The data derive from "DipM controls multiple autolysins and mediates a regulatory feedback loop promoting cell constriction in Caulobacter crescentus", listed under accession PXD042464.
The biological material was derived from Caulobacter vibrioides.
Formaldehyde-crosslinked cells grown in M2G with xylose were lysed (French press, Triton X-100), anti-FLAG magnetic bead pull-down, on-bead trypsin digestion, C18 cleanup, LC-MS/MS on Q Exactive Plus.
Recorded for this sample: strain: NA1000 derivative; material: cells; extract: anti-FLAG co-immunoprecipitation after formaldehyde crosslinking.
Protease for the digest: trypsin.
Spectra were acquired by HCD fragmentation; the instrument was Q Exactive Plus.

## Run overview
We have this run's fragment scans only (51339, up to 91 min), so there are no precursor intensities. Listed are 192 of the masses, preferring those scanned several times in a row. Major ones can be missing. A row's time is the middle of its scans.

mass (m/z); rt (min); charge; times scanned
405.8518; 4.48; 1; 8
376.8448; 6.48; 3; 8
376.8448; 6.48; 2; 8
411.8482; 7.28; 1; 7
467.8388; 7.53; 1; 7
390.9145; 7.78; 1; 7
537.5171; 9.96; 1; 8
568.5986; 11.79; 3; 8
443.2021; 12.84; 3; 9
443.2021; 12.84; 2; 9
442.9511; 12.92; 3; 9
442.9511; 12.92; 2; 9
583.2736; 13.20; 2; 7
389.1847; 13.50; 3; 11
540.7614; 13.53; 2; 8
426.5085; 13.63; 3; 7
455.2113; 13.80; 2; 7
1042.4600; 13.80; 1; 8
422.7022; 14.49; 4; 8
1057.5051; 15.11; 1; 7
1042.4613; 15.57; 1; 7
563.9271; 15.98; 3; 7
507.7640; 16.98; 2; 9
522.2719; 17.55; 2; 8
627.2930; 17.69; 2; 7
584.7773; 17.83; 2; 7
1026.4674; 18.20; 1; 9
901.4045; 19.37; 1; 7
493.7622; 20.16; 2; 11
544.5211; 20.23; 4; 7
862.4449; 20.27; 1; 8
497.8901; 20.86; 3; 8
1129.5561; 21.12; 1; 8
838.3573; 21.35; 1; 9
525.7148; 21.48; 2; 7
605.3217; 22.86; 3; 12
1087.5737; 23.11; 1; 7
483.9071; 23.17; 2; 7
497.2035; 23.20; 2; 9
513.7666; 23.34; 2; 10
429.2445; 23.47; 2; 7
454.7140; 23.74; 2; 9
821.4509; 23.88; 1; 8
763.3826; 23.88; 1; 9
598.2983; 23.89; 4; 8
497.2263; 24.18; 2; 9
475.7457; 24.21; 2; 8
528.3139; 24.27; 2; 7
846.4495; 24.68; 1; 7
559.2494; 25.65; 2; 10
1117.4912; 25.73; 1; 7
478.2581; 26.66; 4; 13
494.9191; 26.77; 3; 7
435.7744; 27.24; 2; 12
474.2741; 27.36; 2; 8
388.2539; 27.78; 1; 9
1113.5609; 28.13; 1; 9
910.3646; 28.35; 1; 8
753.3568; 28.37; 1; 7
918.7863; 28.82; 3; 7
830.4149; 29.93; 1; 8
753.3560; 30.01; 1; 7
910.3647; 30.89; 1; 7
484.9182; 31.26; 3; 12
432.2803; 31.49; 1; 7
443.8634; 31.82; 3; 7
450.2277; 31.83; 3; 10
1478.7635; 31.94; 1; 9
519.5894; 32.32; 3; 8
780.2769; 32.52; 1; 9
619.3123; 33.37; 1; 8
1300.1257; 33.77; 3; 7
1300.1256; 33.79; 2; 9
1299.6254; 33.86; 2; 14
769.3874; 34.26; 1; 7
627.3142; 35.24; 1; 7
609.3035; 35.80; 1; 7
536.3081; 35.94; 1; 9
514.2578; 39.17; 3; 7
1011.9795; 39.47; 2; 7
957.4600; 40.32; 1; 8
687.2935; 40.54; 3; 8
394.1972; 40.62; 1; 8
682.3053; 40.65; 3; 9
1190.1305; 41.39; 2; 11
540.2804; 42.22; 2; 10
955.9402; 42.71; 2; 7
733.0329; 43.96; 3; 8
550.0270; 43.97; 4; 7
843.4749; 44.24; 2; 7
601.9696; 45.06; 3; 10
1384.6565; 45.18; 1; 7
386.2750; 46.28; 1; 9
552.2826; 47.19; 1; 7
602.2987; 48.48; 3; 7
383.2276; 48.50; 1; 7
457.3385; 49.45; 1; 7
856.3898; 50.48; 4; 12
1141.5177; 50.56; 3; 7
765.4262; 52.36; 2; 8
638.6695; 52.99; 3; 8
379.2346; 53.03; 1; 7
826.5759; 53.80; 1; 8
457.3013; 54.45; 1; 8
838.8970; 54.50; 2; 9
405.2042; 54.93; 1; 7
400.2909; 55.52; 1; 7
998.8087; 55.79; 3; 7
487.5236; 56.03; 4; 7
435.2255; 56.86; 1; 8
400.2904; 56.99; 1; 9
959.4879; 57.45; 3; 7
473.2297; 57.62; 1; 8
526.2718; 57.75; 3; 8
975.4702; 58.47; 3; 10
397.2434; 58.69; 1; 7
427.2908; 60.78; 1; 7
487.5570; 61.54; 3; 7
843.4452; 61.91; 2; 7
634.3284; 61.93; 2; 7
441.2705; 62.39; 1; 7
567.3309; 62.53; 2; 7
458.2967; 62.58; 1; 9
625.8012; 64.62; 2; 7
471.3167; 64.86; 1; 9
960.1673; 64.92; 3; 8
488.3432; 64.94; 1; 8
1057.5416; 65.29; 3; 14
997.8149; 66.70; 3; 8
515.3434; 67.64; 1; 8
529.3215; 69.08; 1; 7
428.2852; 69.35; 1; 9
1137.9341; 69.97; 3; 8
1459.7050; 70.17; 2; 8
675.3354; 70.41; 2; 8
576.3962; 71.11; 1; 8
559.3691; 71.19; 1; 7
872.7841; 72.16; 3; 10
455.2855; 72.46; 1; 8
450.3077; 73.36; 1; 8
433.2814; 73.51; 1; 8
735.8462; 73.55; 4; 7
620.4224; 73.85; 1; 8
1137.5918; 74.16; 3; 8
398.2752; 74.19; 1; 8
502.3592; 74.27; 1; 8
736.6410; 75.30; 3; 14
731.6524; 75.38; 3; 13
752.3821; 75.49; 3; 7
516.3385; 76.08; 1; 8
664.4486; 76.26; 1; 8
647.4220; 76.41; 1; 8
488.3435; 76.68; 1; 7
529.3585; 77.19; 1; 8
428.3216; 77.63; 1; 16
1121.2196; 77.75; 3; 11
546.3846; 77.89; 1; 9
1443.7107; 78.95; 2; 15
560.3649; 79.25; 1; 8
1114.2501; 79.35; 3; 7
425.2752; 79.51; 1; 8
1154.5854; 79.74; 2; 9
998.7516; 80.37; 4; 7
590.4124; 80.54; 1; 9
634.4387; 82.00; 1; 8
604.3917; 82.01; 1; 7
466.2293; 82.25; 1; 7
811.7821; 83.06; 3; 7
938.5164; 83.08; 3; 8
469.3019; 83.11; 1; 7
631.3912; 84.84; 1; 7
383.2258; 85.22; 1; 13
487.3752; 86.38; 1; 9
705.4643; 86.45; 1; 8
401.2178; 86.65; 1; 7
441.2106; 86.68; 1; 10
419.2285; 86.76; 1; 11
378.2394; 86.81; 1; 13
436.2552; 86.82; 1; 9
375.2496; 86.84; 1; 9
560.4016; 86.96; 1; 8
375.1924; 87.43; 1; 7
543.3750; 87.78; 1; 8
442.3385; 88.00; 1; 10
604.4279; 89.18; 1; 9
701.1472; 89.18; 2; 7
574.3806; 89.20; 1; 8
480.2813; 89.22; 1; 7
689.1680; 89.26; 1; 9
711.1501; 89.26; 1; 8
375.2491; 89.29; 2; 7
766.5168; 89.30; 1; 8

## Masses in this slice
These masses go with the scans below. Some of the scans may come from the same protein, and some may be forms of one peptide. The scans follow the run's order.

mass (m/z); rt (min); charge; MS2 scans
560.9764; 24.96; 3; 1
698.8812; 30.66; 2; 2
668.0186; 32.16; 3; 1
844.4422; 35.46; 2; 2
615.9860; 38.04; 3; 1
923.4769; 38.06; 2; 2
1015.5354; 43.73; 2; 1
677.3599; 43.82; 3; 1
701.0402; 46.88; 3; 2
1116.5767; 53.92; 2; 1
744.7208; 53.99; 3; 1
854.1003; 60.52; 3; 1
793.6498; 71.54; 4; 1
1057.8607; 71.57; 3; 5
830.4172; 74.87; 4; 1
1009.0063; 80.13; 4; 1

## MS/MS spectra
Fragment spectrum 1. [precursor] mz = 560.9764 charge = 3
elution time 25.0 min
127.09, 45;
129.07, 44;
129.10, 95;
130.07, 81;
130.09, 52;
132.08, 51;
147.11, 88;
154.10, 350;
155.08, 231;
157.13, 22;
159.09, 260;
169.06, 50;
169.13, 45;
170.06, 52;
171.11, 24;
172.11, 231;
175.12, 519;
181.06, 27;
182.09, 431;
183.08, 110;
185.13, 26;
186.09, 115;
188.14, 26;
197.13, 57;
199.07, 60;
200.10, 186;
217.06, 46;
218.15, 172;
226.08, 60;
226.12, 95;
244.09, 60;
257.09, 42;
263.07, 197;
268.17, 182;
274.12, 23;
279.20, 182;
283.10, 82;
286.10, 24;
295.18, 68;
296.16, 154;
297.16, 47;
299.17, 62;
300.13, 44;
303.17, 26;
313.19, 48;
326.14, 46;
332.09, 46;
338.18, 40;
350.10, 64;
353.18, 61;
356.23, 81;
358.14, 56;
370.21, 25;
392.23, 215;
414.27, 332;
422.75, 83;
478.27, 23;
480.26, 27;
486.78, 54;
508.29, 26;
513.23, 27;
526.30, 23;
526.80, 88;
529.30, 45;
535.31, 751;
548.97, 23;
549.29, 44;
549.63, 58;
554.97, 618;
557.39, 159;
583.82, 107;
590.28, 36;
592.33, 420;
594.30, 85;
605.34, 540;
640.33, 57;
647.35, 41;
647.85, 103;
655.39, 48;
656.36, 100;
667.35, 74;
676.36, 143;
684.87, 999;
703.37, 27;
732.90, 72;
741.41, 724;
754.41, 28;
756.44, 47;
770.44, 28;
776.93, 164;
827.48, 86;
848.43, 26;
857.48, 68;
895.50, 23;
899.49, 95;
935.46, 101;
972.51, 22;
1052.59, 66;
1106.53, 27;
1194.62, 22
Potential peptides:
1. QAIGQNPQATDLIRR: 0.99
From: Soluble lytic murein transglycosylase SdpA (sdpA, A0A0H3C7P1)
Assigned peaks: 175.12: y1; 557.39: y4; 279.20: y4++; 422.75: y7++; 486.78: y8++; 535.31: y9++; 592.33: y10++; 656.36: y11++; 684.87: y12++; 741.41: y13++; 776.93: y14++; 200.10: b2; 313.19: b3; 370.21: b4; 655.39: y5-NH3; 756.44: y6-NH3; 827.48: y7-NH3; 478.27: y8-NH3++; 1052.59: y9-NH3; 526.30: y9-H2O++; 526.80: y9-NH3++; 583.82: y10-NH3++; 647.35: y11-H2O++; 647.85: y11-NH3++; 676.36: y12-NH3++; 732.90: y13-NH3++; 182.09: b2-H2O; 183.08: b2-NH3; 295.18: b3-H2O; 296.16: b3-NH3; 353.18: b4-NH3; 480.26: b5-H2O; 594.30: b6-H2O; 1106.53: b11-H2O; 172.11: a2; 554.97: parent-H2O+++; 157.13: internal-AI-CO; 171.11: internal-IG; 185.13: internal-AI; 186.09: internal-GQ; 226.12: internal-PQ; 297.16: internal-PQA; 299.17: internal-IGQ; 300.13: internal-GQN; 513.23: internal-PQATD

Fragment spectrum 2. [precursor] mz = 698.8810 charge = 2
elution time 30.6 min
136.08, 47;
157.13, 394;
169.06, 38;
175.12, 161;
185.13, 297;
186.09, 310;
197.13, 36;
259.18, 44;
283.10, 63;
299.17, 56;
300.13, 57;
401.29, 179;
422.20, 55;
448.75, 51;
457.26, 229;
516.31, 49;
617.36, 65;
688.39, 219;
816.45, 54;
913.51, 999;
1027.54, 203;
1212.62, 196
Potential peptides:
1. AIGQNPQATDLIR: 0.99
From: Soluble lytic murein transglycosylase SdpA (sdpA, A0A0H3C7P1)
Assigned peaks: 175.12: y1; 401.29: y3; 516.31: y4; 617.36: y5; 688.39: y6; 816.45: y7; 913.51: y8; 457.26: y8++; 1027.54: y9; 1212.62: y11; 185.13: b2; 448.75: y8-NH3++; 157.13: a2; 186.09: internal-GQ; 299.17: internal-IGQ; 300.13: internal-GQN

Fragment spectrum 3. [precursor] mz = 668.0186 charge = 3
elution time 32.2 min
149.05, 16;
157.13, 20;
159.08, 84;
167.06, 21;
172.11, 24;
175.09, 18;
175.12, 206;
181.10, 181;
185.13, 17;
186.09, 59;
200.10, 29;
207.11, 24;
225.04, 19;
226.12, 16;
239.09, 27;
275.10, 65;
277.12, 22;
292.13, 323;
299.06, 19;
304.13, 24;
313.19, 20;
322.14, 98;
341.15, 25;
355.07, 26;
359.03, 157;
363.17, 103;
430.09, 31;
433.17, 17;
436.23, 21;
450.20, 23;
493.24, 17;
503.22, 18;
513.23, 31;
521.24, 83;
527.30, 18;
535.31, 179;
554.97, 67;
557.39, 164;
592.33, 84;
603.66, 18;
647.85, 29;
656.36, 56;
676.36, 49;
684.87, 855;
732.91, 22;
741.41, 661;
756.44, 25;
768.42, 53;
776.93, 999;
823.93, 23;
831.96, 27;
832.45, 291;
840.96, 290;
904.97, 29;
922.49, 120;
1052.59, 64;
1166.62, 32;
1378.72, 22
Compared with scan 1, the neutral mass is about 321.13 Da heavier. The peaks in common include that scan's y1, y4, y9++, y10++, y11++, y12++, y13++ and y14++. Moved by the same mass: scan 1's b2 to 521.24 (b5 here).
Potential peptides:
1. SAYQAIGQNPQATDLIRR: 0.99
From: Soluble lytic murein transglycosylase SdpA (sdpA, A0A0H3C7P1)
Assigned peaks: 175.12: y1; 557.39: y4; 535.31: y9++; 592.33: y10++; 656.36: y11++; 684.87: y12++; 741.41: y13++; 776.93: y14++; 840.96: y15++; 922.49: y16++; 159.08: b2; 322.14: b3; 450.20: b4; 521.24: b5; 756.44: y6-NH3; 1052.59: y9-NH3; 1166.62: y10-NH3; 647.85: y11-NH3++; 676.36: y12-NH3++; 732.91: y13-NH3++; 768.42: y14-NH3++; 831.96: y15-H2O++; 832.45: y15-NH3++; 304.13: b3-H2O; 433.17: b4-NH3; 503.22: b5-H2O; 493.24: a5; 157.13: internal-AI-CO; 172.11: internal-QA-CO; 185.13: internal-AI; 186.09: internal-GQ; 200.10: internal-QA; 226.12: internal-PQ; 292.13: internal-YQ; 313.19: internal-QAI; 363.17: internal-AYQ; 513.23: internal-PQATD

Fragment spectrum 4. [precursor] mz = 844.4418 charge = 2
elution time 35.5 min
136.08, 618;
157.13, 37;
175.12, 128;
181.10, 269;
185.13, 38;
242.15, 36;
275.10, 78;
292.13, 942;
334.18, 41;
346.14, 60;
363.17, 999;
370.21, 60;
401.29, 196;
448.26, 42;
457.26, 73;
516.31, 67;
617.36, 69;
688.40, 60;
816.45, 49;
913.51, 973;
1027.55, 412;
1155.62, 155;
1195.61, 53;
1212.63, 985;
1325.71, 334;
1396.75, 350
Relative to scan 2, this peptide measures about 291.12 Da heavier. Shared peaks include scan 2's y4, y5, y6, y7, y8, y8++, y9 and y11.
Potential peptides:
1. YQAIGQNPQATDLIR: 0.99
From: Soluble lytic murein transglycosylase SdpA (sdpA, A0A0H3C7P1)
Assigned peaks: 175.12: y1; 401.29: y3; 516.31: y4; 617.36: y5; 688.40: y6; 816.45: y7; 913.51: y8; 457.26: y8++; 1027.55: y9; 1155.62: y10; 1212.63: y11; 1325.71: y12; 1396.75: y13; 292.13: b2; 363.17: b3; 448.26: y8-H2O++; 1195.61: y11-NH3; 275.10: b2-NH3; 346.14: b3-NH3; 157.13: internal-AI-CO; 185.13: internal-AI; 242.15: internal-AIG; 370.21: internal-QAIG; 136.08: imm. Y

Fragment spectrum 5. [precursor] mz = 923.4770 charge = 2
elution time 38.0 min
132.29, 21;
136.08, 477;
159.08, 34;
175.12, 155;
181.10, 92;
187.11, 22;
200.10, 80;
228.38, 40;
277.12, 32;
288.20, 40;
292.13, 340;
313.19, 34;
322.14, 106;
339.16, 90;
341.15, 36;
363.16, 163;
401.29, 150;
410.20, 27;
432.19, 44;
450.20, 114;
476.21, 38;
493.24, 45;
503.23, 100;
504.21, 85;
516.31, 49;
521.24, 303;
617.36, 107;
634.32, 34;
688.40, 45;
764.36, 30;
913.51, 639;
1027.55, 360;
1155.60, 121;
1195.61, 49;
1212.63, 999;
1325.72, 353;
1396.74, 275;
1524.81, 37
Relative to scan 3, this peptide measures about 156.09 Da lighter. Shared peaks include that scan's b2, b3, b4, b5 and y1. Shifted by that mass: scan 3's y4 to 401.29 (y3 here).
Potential peptides:
1. SAYQAIGQNPQATDLIR: 0.99
From: Soluble lytic murein transglycosylase SdpA (sdpA, A0A0H3C7P1)
Assigned peaks: 175.12: y1; 288.20: y2; 401.29: y3; 516.31: y4; 617.36: y5; 688.40: y6; 913.51: y8; 1027.55: y9; 1155.60: y10; 1212.63: y11; 1325.72: y12; 1396.74: y13; 1524.81: y14; 159.08: b2; 322.14: b3; 450.20: b4; 521.24: b5; 634.32: b6; 1195.61: y11-NH3; 432.19: b4-H2O; 503.23: b5-H2O; 504.21: b5-NH3; 493.24: a5; 200.10: internal-QA; 292.13: internal-YQ; 313.19: internal-QAI; 363.16: internal-AYQ; 136.08: imm. Y

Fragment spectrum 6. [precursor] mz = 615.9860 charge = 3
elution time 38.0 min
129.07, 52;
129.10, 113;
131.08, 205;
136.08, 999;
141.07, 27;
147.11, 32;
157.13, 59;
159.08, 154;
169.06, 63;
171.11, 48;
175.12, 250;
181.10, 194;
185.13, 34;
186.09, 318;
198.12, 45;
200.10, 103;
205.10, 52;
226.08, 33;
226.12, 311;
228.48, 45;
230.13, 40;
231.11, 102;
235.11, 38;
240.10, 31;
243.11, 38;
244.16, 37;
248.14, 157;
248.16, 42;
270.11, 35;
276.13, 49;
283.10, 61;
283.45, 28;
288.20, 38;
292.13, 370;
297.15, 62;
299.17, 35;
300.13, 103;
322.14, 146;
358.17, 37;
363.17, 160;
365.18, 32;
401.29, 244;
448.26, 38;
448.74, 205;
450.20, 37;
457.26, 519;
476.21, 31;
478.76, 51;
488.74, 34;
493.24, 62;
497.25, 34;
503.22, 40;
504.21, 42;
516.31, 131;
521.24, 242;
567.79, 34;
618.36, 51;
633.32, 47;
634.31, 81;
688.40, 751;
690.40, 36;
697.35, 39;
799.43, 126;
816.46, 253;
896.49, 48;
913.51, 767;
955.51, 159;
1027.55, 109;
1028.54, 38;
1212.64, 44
The same neutral mass as scan 5, in a different charge state and at about the same time. Recurring here: that scan's y1, y2, y3, y4, y6, y8, y9 and y11.
Potential peptides:
1. SAYQAIGQNPQATDLIR: 0.99
From: Soluble lytic murein transglycosylase SdpA (sdpA, A0A0H3C7P1)
Assigned peaks: 175.12: y1; 288.20: y2; 401.29: y3; 516.31: y4; 688.40: y6; 816.46: y7; 913.51: y8; 457.26: y8++; 1027.55: y9; 1212.64: y11; 159.08: b2; 322.14: b3; 450.20: b4; 521.24: b5; 799.43: y7-NH3; 896.49: y8-NH3; 448.26: y8-H2O++; 448.74: y8-NH3++; 141.07: b2-H2O; 503.22: b5-H2O; 504.21: b5-NH3; 131.08: a2; 493.24: a5; 157.13: internal-AI-CO; 171.11: internal-IG; 185.13: internal-AI; 186.09: internal-GQ; 198.12: internal-PQ-CO; 200.10: internal-QA; 226.12: internal-PQ; 235.11: internal-AY; 243.11: internal-QN; 292.13: internal-YQ; 297.15: internal-PQA; 299.17: internal-IGQ; 300.13: internal-GQN; 363.17: internal-AYQ; 136.08: imm. Y

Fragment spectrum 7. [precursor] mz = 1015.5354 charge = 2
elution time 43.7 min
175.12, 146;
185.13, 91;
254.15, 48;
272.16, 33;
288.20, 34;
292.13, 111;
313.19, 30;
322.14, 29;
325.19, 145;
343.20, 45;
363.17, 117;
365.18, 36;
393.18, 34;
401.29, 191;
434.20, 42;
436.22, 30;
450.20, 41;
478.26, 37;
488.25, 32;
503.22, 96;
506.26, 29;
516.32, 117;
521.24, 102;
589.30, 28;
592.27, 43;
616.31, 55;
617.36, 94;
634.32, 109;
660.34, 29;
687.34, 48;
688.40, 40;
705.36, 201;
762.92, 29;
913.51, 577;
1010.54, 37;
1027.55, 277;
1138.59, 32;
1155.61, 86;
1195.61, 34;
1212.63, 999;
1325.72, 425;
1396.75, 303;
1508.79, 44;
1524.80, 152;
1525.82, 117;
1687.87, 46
Compared with scan 5, this peptide measures about 184.12 Da heavier. Shared peaks include scan 5's y6, y8, y9, y10, y11, y12, y13 and y14. Moved by the same mass: scan 5's b2 to 343.20 (b4 here), b3 to 506.26 (b5 here), b4 to 634.32 (b6 here), b5 to 705.36 (b7 here).
Potential peptides:
1. LASAYQAIGQNPQATDLIR: 0.99
From: Soluble lytic murein transglycosylase SdpA (sdpA, A0A0H3C7P1)
Assigned peaks: 175.12: y1; 288.20: y2; 401.29: y3; 516.32: y4; 617.36: y5; 688.40: y6; 913.51: y8; 1027.55: y9; 1155.61: y10; 1212.63: y11; 1325.72: y12; 1396.75: y13; 1524.80: y14; 1687.87: y15; 185.13: b2; 272.16: b3; 343.20: b4; 506.26: b5; 634.32: b6; 705.36: b7; 1138.59: y10-NH3; 1195.61: y11-NH3; 254.15: b3-H2O; 325.19: b4-H2O; 488.25: b5-H2O; 616.31: b6-H2O; 687.34: b7-H2O; 478.26: a5; 292.13: internal-YQ; 313.19: internal-QAI; 322.14: internal-SAY; 363.17: internal-AYQ; 393.18: internal-ASAY; 434.20: internal-AYQA; 450.20: internal-SAYQ

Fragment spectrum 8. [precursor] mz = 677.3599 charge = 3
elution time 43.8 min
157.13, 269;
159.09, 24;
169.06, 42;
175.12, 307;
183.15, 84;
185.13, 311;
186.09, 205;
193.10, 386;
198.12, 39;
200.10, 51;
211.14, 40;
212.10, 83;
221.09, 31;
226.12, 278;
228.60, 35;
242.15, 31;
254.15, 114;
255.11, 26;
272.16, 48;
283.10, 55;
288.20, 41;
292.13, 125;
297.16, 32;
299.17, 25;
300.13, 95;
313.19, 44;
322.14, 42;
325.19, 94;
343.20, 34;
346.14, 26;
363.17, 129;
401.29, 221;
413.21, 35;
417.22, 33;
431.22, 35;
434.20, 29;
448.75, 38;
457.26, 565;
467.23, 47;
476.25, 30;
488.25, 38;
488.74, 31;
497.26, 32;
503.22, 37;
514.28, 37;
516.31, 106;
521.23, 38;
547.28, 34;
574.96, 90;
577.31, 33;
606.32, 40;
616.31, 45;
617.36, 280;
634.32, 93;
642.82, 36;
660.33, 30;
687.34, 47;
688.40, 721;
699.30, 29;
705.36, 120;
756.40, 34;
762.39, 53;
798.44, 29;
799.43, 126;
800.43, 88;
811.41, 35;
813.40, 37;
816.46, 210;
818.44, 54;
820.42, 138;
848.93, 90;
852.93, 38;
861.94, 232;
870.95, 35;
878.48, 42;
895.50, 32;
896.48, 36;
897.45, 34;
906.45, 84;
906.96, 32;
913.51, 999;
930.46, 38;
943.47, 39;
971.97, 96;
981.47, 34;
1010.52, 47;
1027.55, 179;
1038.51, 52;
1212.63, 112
The same neutral mass as scan 7, in a different charge state and at about the same time. Shared peaks include that scan's y2, y3, y4, y5, y6, y8, y9 and y11.
Potential peptides:
1. LASAYQAIGQNPQATDLIR: 0.99
From: Soluble lytic murein transglycosylase SdpA (sdpA, A0A0H3C7P1)
Assigned peaks: 175.12: y1; 288.20: y2; 401.29: y3; 516.31: y4; 617.36: y5; 688.40: y6; 816.46: y7; 913.51: y8; 457.26: y8++; 1027.55: y9; 514.28: y9++; 1212.63: y11; 185.13: b2; 272.16: b3; 343.20: b4; 634.32: b6; 705.36: b7; 818.44: b8; 799.43: y7-NH3; 895.50: y8-H2O; 896.48: y8-NH3; 448.75: y8-NH3++; 1010.52: y9-NH3; 254.15: b3-H2O; 325.19: b4-H2O; 488.25: b5-H2O; 616.31: b6-H2O; 687.34: b7-H2O; 800.43: b8-H2O; 157.13: a2; 606.32: a6; 186.09: internal-GQ; 198.12: internal-PQ-CO; 200.10: internal-QA; 212.10: internal-NP; 226.12: internal-PQ; 242.15: internal-AIG; 292.13: internal-YQ; 297.16: internal-PQA; 300.13: internal-GQN; 313.19: internal-QAI; 322.14: internal-SAY; 363.17: internal-AYQ; 413.21: internal-IGQN; 434.20: internal-AYQA; 476.25: internal-YQAI

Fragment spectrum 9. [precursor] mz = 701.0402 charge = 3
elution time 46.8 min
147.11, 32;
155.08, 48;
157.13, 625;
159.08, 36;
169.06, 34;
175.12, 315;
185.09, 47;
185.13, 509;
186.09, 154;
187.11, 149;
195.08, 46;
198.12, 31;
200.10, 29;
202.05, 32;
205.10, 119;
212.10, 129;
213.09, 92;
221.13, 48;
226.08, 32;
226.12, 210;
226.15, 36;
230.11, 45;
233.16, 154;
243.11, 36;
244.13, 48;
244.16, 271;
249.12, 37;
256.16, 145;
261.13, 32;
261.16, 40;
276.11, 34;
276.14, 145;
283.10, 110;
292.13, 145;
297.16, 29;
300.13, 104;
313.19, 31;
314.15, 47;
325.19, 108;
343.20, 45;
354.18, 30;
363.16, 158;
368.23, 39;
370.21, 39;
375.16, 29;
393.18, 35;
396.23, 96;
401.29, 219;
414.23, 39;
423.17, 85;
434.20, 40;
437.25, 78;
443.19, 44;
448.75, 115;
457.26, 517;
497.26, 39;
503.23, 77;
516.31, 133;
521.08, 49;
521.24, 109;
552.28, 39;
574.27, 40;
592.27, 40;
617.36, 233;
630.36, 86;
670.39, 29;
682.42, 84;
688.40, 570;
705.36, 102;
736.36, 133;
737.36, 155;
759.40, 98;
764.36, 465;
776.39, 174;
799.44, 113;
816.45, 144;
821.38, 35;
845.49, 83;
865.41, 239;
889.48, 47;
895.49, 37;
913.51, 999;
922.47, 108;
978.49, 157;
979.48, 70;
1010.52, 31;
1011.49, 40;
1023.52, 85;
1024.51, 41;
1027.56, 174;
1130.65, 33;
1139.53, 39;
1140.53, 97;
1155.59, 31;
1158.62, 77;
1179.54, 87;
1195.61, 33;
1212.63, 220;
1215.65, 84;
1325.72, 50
Relative to scan 8, this peptide measures about 71.04 Da heavier. Shared peaks include scan 8's y4, y5, y6, y7, y8, y8++, y9 and y11. Moved by the same mass: that scan's b2 to 256.16 (b3 here), b3 to 343.20 (b4 here), b4 to 414.23 (b5 here), b6 to 705.36 (b7 here), b7 to 776.39 (b8 here).
Potential peptides:
1. ALASAYQAIGQNPQATDLIR: 0.99
From: Soluble lytic murein transglycosylase SdpA (sdpA, A0A0H3C7P1)
Assigned peaks: 175.12: y1; 401.29: y3; 516.31: y4; 617.36: y5; 688.40: y6; 816.45: y7; 913.51: y8; 457.26: y8++; 1027.56: y9; 1212.63: y11; 1325.72: y12; 185.13: b2; 256.16: b3; 343.20: b4; 414.23: b5; 705.36: b7; 776.39: b8; 889.48: b9; 670.39: y6-H2O; 799.44: y7-NH3; 895.49: y8-H2O; 448.75: y8-NH3++; 1010.52: y9-NH3; 1195.61: y11-NH3; 325.19: b4-H2O; 396.23: b5-H2O; 157.13: a2; 159.08: internal-AS; 186.09: internal-GQ; 198.12: internal-PQ-CO; 200.10: internal-QA; 212.10: internal-NP; 226.12: internal-PQ; 230.11: internal-ASA; 243.11: internal-QN; 292.13: internal-YQ; 297.16: internal-PQA; 300.13: internal-GQN; 313.19: internal-QAI; 363.16: internal-AYQ; 393.18: internal-ASAY; 434.20: internal-AYQA

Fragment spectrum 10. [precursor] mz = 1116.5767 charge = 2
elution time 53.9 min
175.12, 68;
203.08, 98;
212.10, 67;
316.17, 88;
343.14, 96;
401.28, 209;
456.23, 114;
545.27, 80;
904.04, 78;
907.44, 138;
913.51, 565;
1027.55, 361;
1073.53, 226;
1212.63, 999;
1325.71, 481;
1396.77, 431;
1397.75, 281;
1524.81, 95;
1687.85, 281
Against scan 9, this peptide measures about 131.04 Da heavier. Recurring here: scan 9's y1, y3, y8, y9, y11 and y12. Moved by the same mass: scan 9's b2 to 316.17 (b3 here), b5 to 545.27 (b6 here), b8 to 907.44 (b9 here).
Potential peptides:
1. MALASAYQAIGQNPQATDLIR: 0.99
From: Soluble lytic murein transglycosylase SdpA (sdpA, A0A0H3C7P1)
Assigned peaks: 175.12: y1; 401.28: y3; 913.51: y8; 1027.55: y9; 1212.63: y11; 1325.71: y12; 1396.77: y13; 1524.81: y14; 1687.85: y15; 203.08: b2; 316.17: b3; 545.27: b6; 907.44: b9; 456.23: b5-H2O; 212.10: internal-NP

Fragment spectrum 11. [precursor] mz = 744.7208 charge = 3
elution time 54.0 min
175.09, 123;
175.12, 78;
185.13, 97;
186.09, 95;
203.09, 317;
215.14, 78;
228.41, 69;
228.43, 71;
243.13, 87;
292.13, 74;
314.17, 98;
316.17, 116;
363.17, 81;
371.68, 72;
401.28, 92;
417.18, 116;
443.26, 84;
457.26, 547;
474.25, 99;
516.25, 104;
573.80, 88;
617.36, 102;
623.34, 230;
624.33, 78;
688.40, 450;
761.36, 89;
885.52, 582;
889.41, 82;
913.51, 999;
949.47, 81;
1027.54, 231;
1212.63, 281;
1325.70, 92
Same neutral mass as scan 10, in a different charge state and at about the same time. Shared peaks include that scan's b2, b3, y1, y3, y8, y9 and y11.
Potential peptides:
1. MALASAYQAIGQNPQATDLIR: 0.99
From: Soluble lytic murein transglycosylase SdpA (sdpA, A0A0H3C7P1)
Assigned peaks: 175.12: y1; 401.28: y3; 617.36: y5; 688.40: y6; 913.51: y8; 457.26: y8++; 1027.54: y9; 1212.63: y11; 203.09: b2; 316.17: b3; 889.41: b9-H2O; 175.09: a2; 185.13: internal-AL; 186.09: internal-GQ; 292.13: internal-YQ; 363.17: internal-AYQ

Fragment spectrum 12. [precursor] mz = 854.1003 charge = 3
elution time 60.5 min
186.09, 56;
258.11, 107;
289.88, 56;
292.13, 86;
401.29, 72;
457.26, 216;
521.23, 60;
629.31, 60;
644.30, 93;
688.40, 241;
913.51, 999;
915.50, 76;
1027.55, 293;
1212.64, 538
Against scan 11, the neutral mass is about 328.14 Da heavier. Shared peaks include that scan's y3, y6, y8, y8++, y9 and y11. Shifted by that mass: that scan's b3 to 644.30 (b7 here).
Potential peptides:
1. AEGAMALASAYQAIGQNPQATDLIR: 0.90
From: Soluble lytic murein transglycosylase SdpA (sdpA, A0A0H3C7P1)
Assigned peaks: 401.29: y3; 688.40: y6; 913.51: y8; 457.26: y8++; 1027.55: y9; 1212.64: y11; 258.11: b3; 644.30: b7; 186.09: internal-GQ; 292.13: internal-YQ

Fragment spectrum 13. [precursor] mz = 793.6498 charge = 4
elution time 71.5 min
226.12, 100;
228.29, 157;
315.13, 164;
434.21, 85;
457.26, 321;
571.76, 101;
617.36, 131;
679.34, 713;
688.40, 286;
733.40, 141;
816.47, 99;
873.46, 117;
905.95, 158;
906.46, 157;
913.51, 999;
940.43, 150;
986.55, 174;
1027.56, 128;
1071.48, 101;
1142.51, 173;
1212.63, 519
Against scan 12, the neutral mass is about 611.29 Da heavier. Recurring here: scan 12's y6, y8, y8++, y9 and y11.
Potential peptides:
1. GGAEPVTAEGAMALASAYQAIGQNPQATDLIR: 0.90
From: Soluble lytic murein transglycosylase SdpA (sdpA, A0A0H3C7P1)
Assigned peaks: 617.36: y5; 688.40: y6; 816.47: y7; 913.51: y8; 457.26: y8++; 1027.56: y9; 1212.63: y11; 315.13: b4; 940.43: b11; 1071.48: b12; 1142.51: b13; 226.12: internal-PQ; 434.21: internal-AYQA

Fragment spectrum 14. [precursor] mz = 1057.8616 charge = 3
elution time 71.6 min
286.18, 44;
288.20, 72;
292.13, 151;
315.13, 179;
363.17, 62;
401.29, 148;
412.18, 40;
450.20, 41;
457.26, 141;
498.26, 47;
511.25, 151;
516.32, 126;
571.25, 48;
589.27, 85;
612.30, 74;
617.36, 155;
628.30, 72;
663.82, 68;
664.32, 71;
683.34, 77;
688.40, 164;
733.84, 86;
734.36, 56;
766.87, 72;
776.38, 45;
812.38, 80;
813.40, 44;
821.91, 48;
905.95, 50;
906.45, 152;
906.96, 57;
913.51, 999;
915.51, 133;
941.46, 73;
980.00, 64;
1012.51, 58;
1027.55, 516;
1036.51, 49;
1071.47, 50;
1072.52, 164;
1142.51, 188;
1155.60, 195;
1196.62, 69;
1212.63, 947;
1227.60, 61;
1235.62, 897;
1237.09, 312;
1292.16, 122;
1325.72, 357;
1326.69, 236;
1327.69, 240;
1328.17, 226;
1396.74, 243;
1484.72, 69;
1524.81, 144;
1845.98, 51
The same neutral mass as scan 13, at another charge and at about the same time. Recurring here: scan 13's b12, b13, y5, y6, y8, y8++, y9 and y11.
Potential peptides:
1. GGAEPVTAEGAMALASAYQAIGQNPQATDLIR: 0.99
From: Soluble lytic murein transglycosylase SdpA (sdpA, A0A0H3C7P1)
Assigned peaks: 288.20: y2; 401.29: y3; 516.32: y4; 617.36: y5; 688.40: y6; 913.51: y8; 457.26: y8++; 1027.55: y9; 1155.60: y10; 1212.63: y11; 1325.72: y12; 1396.74: y13; 1524.81: y14; 315.13: b4; 412.18: b5; 511.25: b6; 612.30: b7; 683.34: b8; 812.38: b9; 1071.47: b12; 1142.51: b13; 1484.72: b17; 292.13: internal-YQ; 363.17: internal-AYQ

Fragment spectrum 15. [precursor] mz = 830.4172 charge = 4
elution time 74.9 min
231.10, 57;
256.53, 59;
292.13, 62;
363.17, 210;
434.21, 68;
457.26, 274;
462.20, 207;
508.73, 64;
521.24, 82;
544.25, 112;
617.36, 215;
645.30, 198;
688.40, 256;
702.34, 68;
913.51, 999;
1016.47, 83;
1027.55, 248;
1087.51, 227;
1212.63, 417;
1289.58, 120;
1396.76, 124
Relative to scan 13, the neutral mass is about 147.07 Da heavier. Shared peaks include that scan's y5, y6, y8, y8++, y9 and y11. Moved by the same mass: that scan's b4 to 462.20 (b5 here), b11 to 1087.51 (b12 here), b13 to 1289.58 (b14 here).
Potential peptides:
1. FGGAEPVTAEGAMALASAYQAIGQNPQATDLIR: 0.90
From: Soluble lytic murein transglycosylase SdpA (sdpA, A0A0H3C7P1)
Assigned peaks: 617.36: y5; 688.40: y6; 913.51: y8; 457.26: y8++; 1027.55: y9; 1212.63: y11; 1396.76: y13; 462.20: b5; 1016.47: b11; 1087.51: b12; 1289.58: b14; 434.21: a5; 292.13: internal-YQ; 363.17: internal-AYQ

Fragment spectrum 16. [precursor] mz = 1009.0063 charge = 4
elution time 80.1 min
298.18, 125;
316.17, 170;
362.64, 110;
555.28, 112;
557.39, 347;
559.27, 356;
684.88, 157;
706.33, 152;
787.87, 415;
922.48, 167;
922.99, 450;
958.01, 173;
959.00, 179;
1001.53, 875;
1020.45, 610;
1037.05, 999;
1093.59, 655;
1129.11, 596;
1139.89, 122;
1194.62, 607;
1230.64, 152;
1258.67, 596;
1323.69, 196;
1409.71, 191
Potential peptides:
1. M[Carbamidomethyl]IAWFGGAEPVTAEGAMALASAYQAIGQNPQATDLIRR: 0.15
2. [Carbamidomethyl]-MIAWFGGAEPVTAEGAMALASAYQAIGQNPQATDLIRR: 0.10
3. MIAWFGGAE[Carbamidomethyl]PVTAEGAMALASAYQAIGQNPQATDLIRR: 0.05
The peaks do not settle the modification site.
From: Soluble lytic murein transglycosylase SdpA (sdpA, A0A0H3C7P1), if the peptide is right
Assigned peaks (first sequence): 557.39: y4; 684.88: y12++; 922.48: y16++; 958.01: y17++; 1001.53: y18++; 1037.05: y19++; 1093.59: y20++; 1129.11: y21++; 1194.62: y22++; 1258.67: y24++; 559.27: b4; 706.33: b5; 1020.45: b9; 298.18: internal-PVT; 316.17: internal-MAL; 555.28: internal-PVTAEG

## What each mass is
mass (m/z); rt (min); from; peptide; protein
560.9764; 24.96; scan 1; QAIGQNPQATDLIRR; sdpA
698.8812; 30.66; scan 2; AIGQNPQATDLIR; sdpA
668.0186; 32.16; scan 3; SAYQAIGQNPQATDLIRR; sdpA
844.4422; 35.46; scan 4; YQAIGQNPQATDLIR; sdpA
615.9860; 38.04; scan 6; SAYQAIGQNPQATDLIR; sdpA
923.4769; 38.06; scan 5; SAYQAIGQNPQATDLIR; sdpA
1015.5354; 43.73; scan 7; LASAYQAIGQNPQATDLIR; sdpA
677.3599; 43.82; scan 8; LASAYQAIGQNPQATDLIR; sdpA
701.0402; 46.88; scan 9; ALASAYQAIGQNPQATDLIR; sdpA
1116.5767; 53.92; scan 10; MALASAYQAIGQNPQATDLIR; sdpA
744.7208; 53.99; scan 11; MALASAYQAIGQNPQATDLIR; sdpA
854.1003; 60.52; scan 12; AEGAMALASAYQAIGQNPQATDLIR; sdpA
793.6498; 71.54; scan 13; GGAEPVTAEGAMALASAYQAIGQNPQATDLIR; sdpA
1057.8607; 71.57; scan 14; GGAEPVTAEGAMALASAYQAIGQNPQATDLIR; sdpA
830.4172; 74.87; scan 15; FGGAEPVTAEGAMALASAYQAIGQNPQATDLIR; sdpA
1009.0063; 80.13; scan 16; M[Carbamidomethyl]IAWFGGAEPVTAEGAMALASAYQAIGQNPQATDLIRR (only a guess); sdpA, if the peptide is right

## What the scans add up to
- Scans 1, 2, 3, 4, 5, 6, 7, 8, 9, 10, 11, 12, 13, 14 and 15: 11 peptides of Soluble lytic murein transglycosylase SdpA (sdpA, A0A0H3C7P1). These scans cover residues 145-178 of its 699 residues. Scan 16 may belong here too.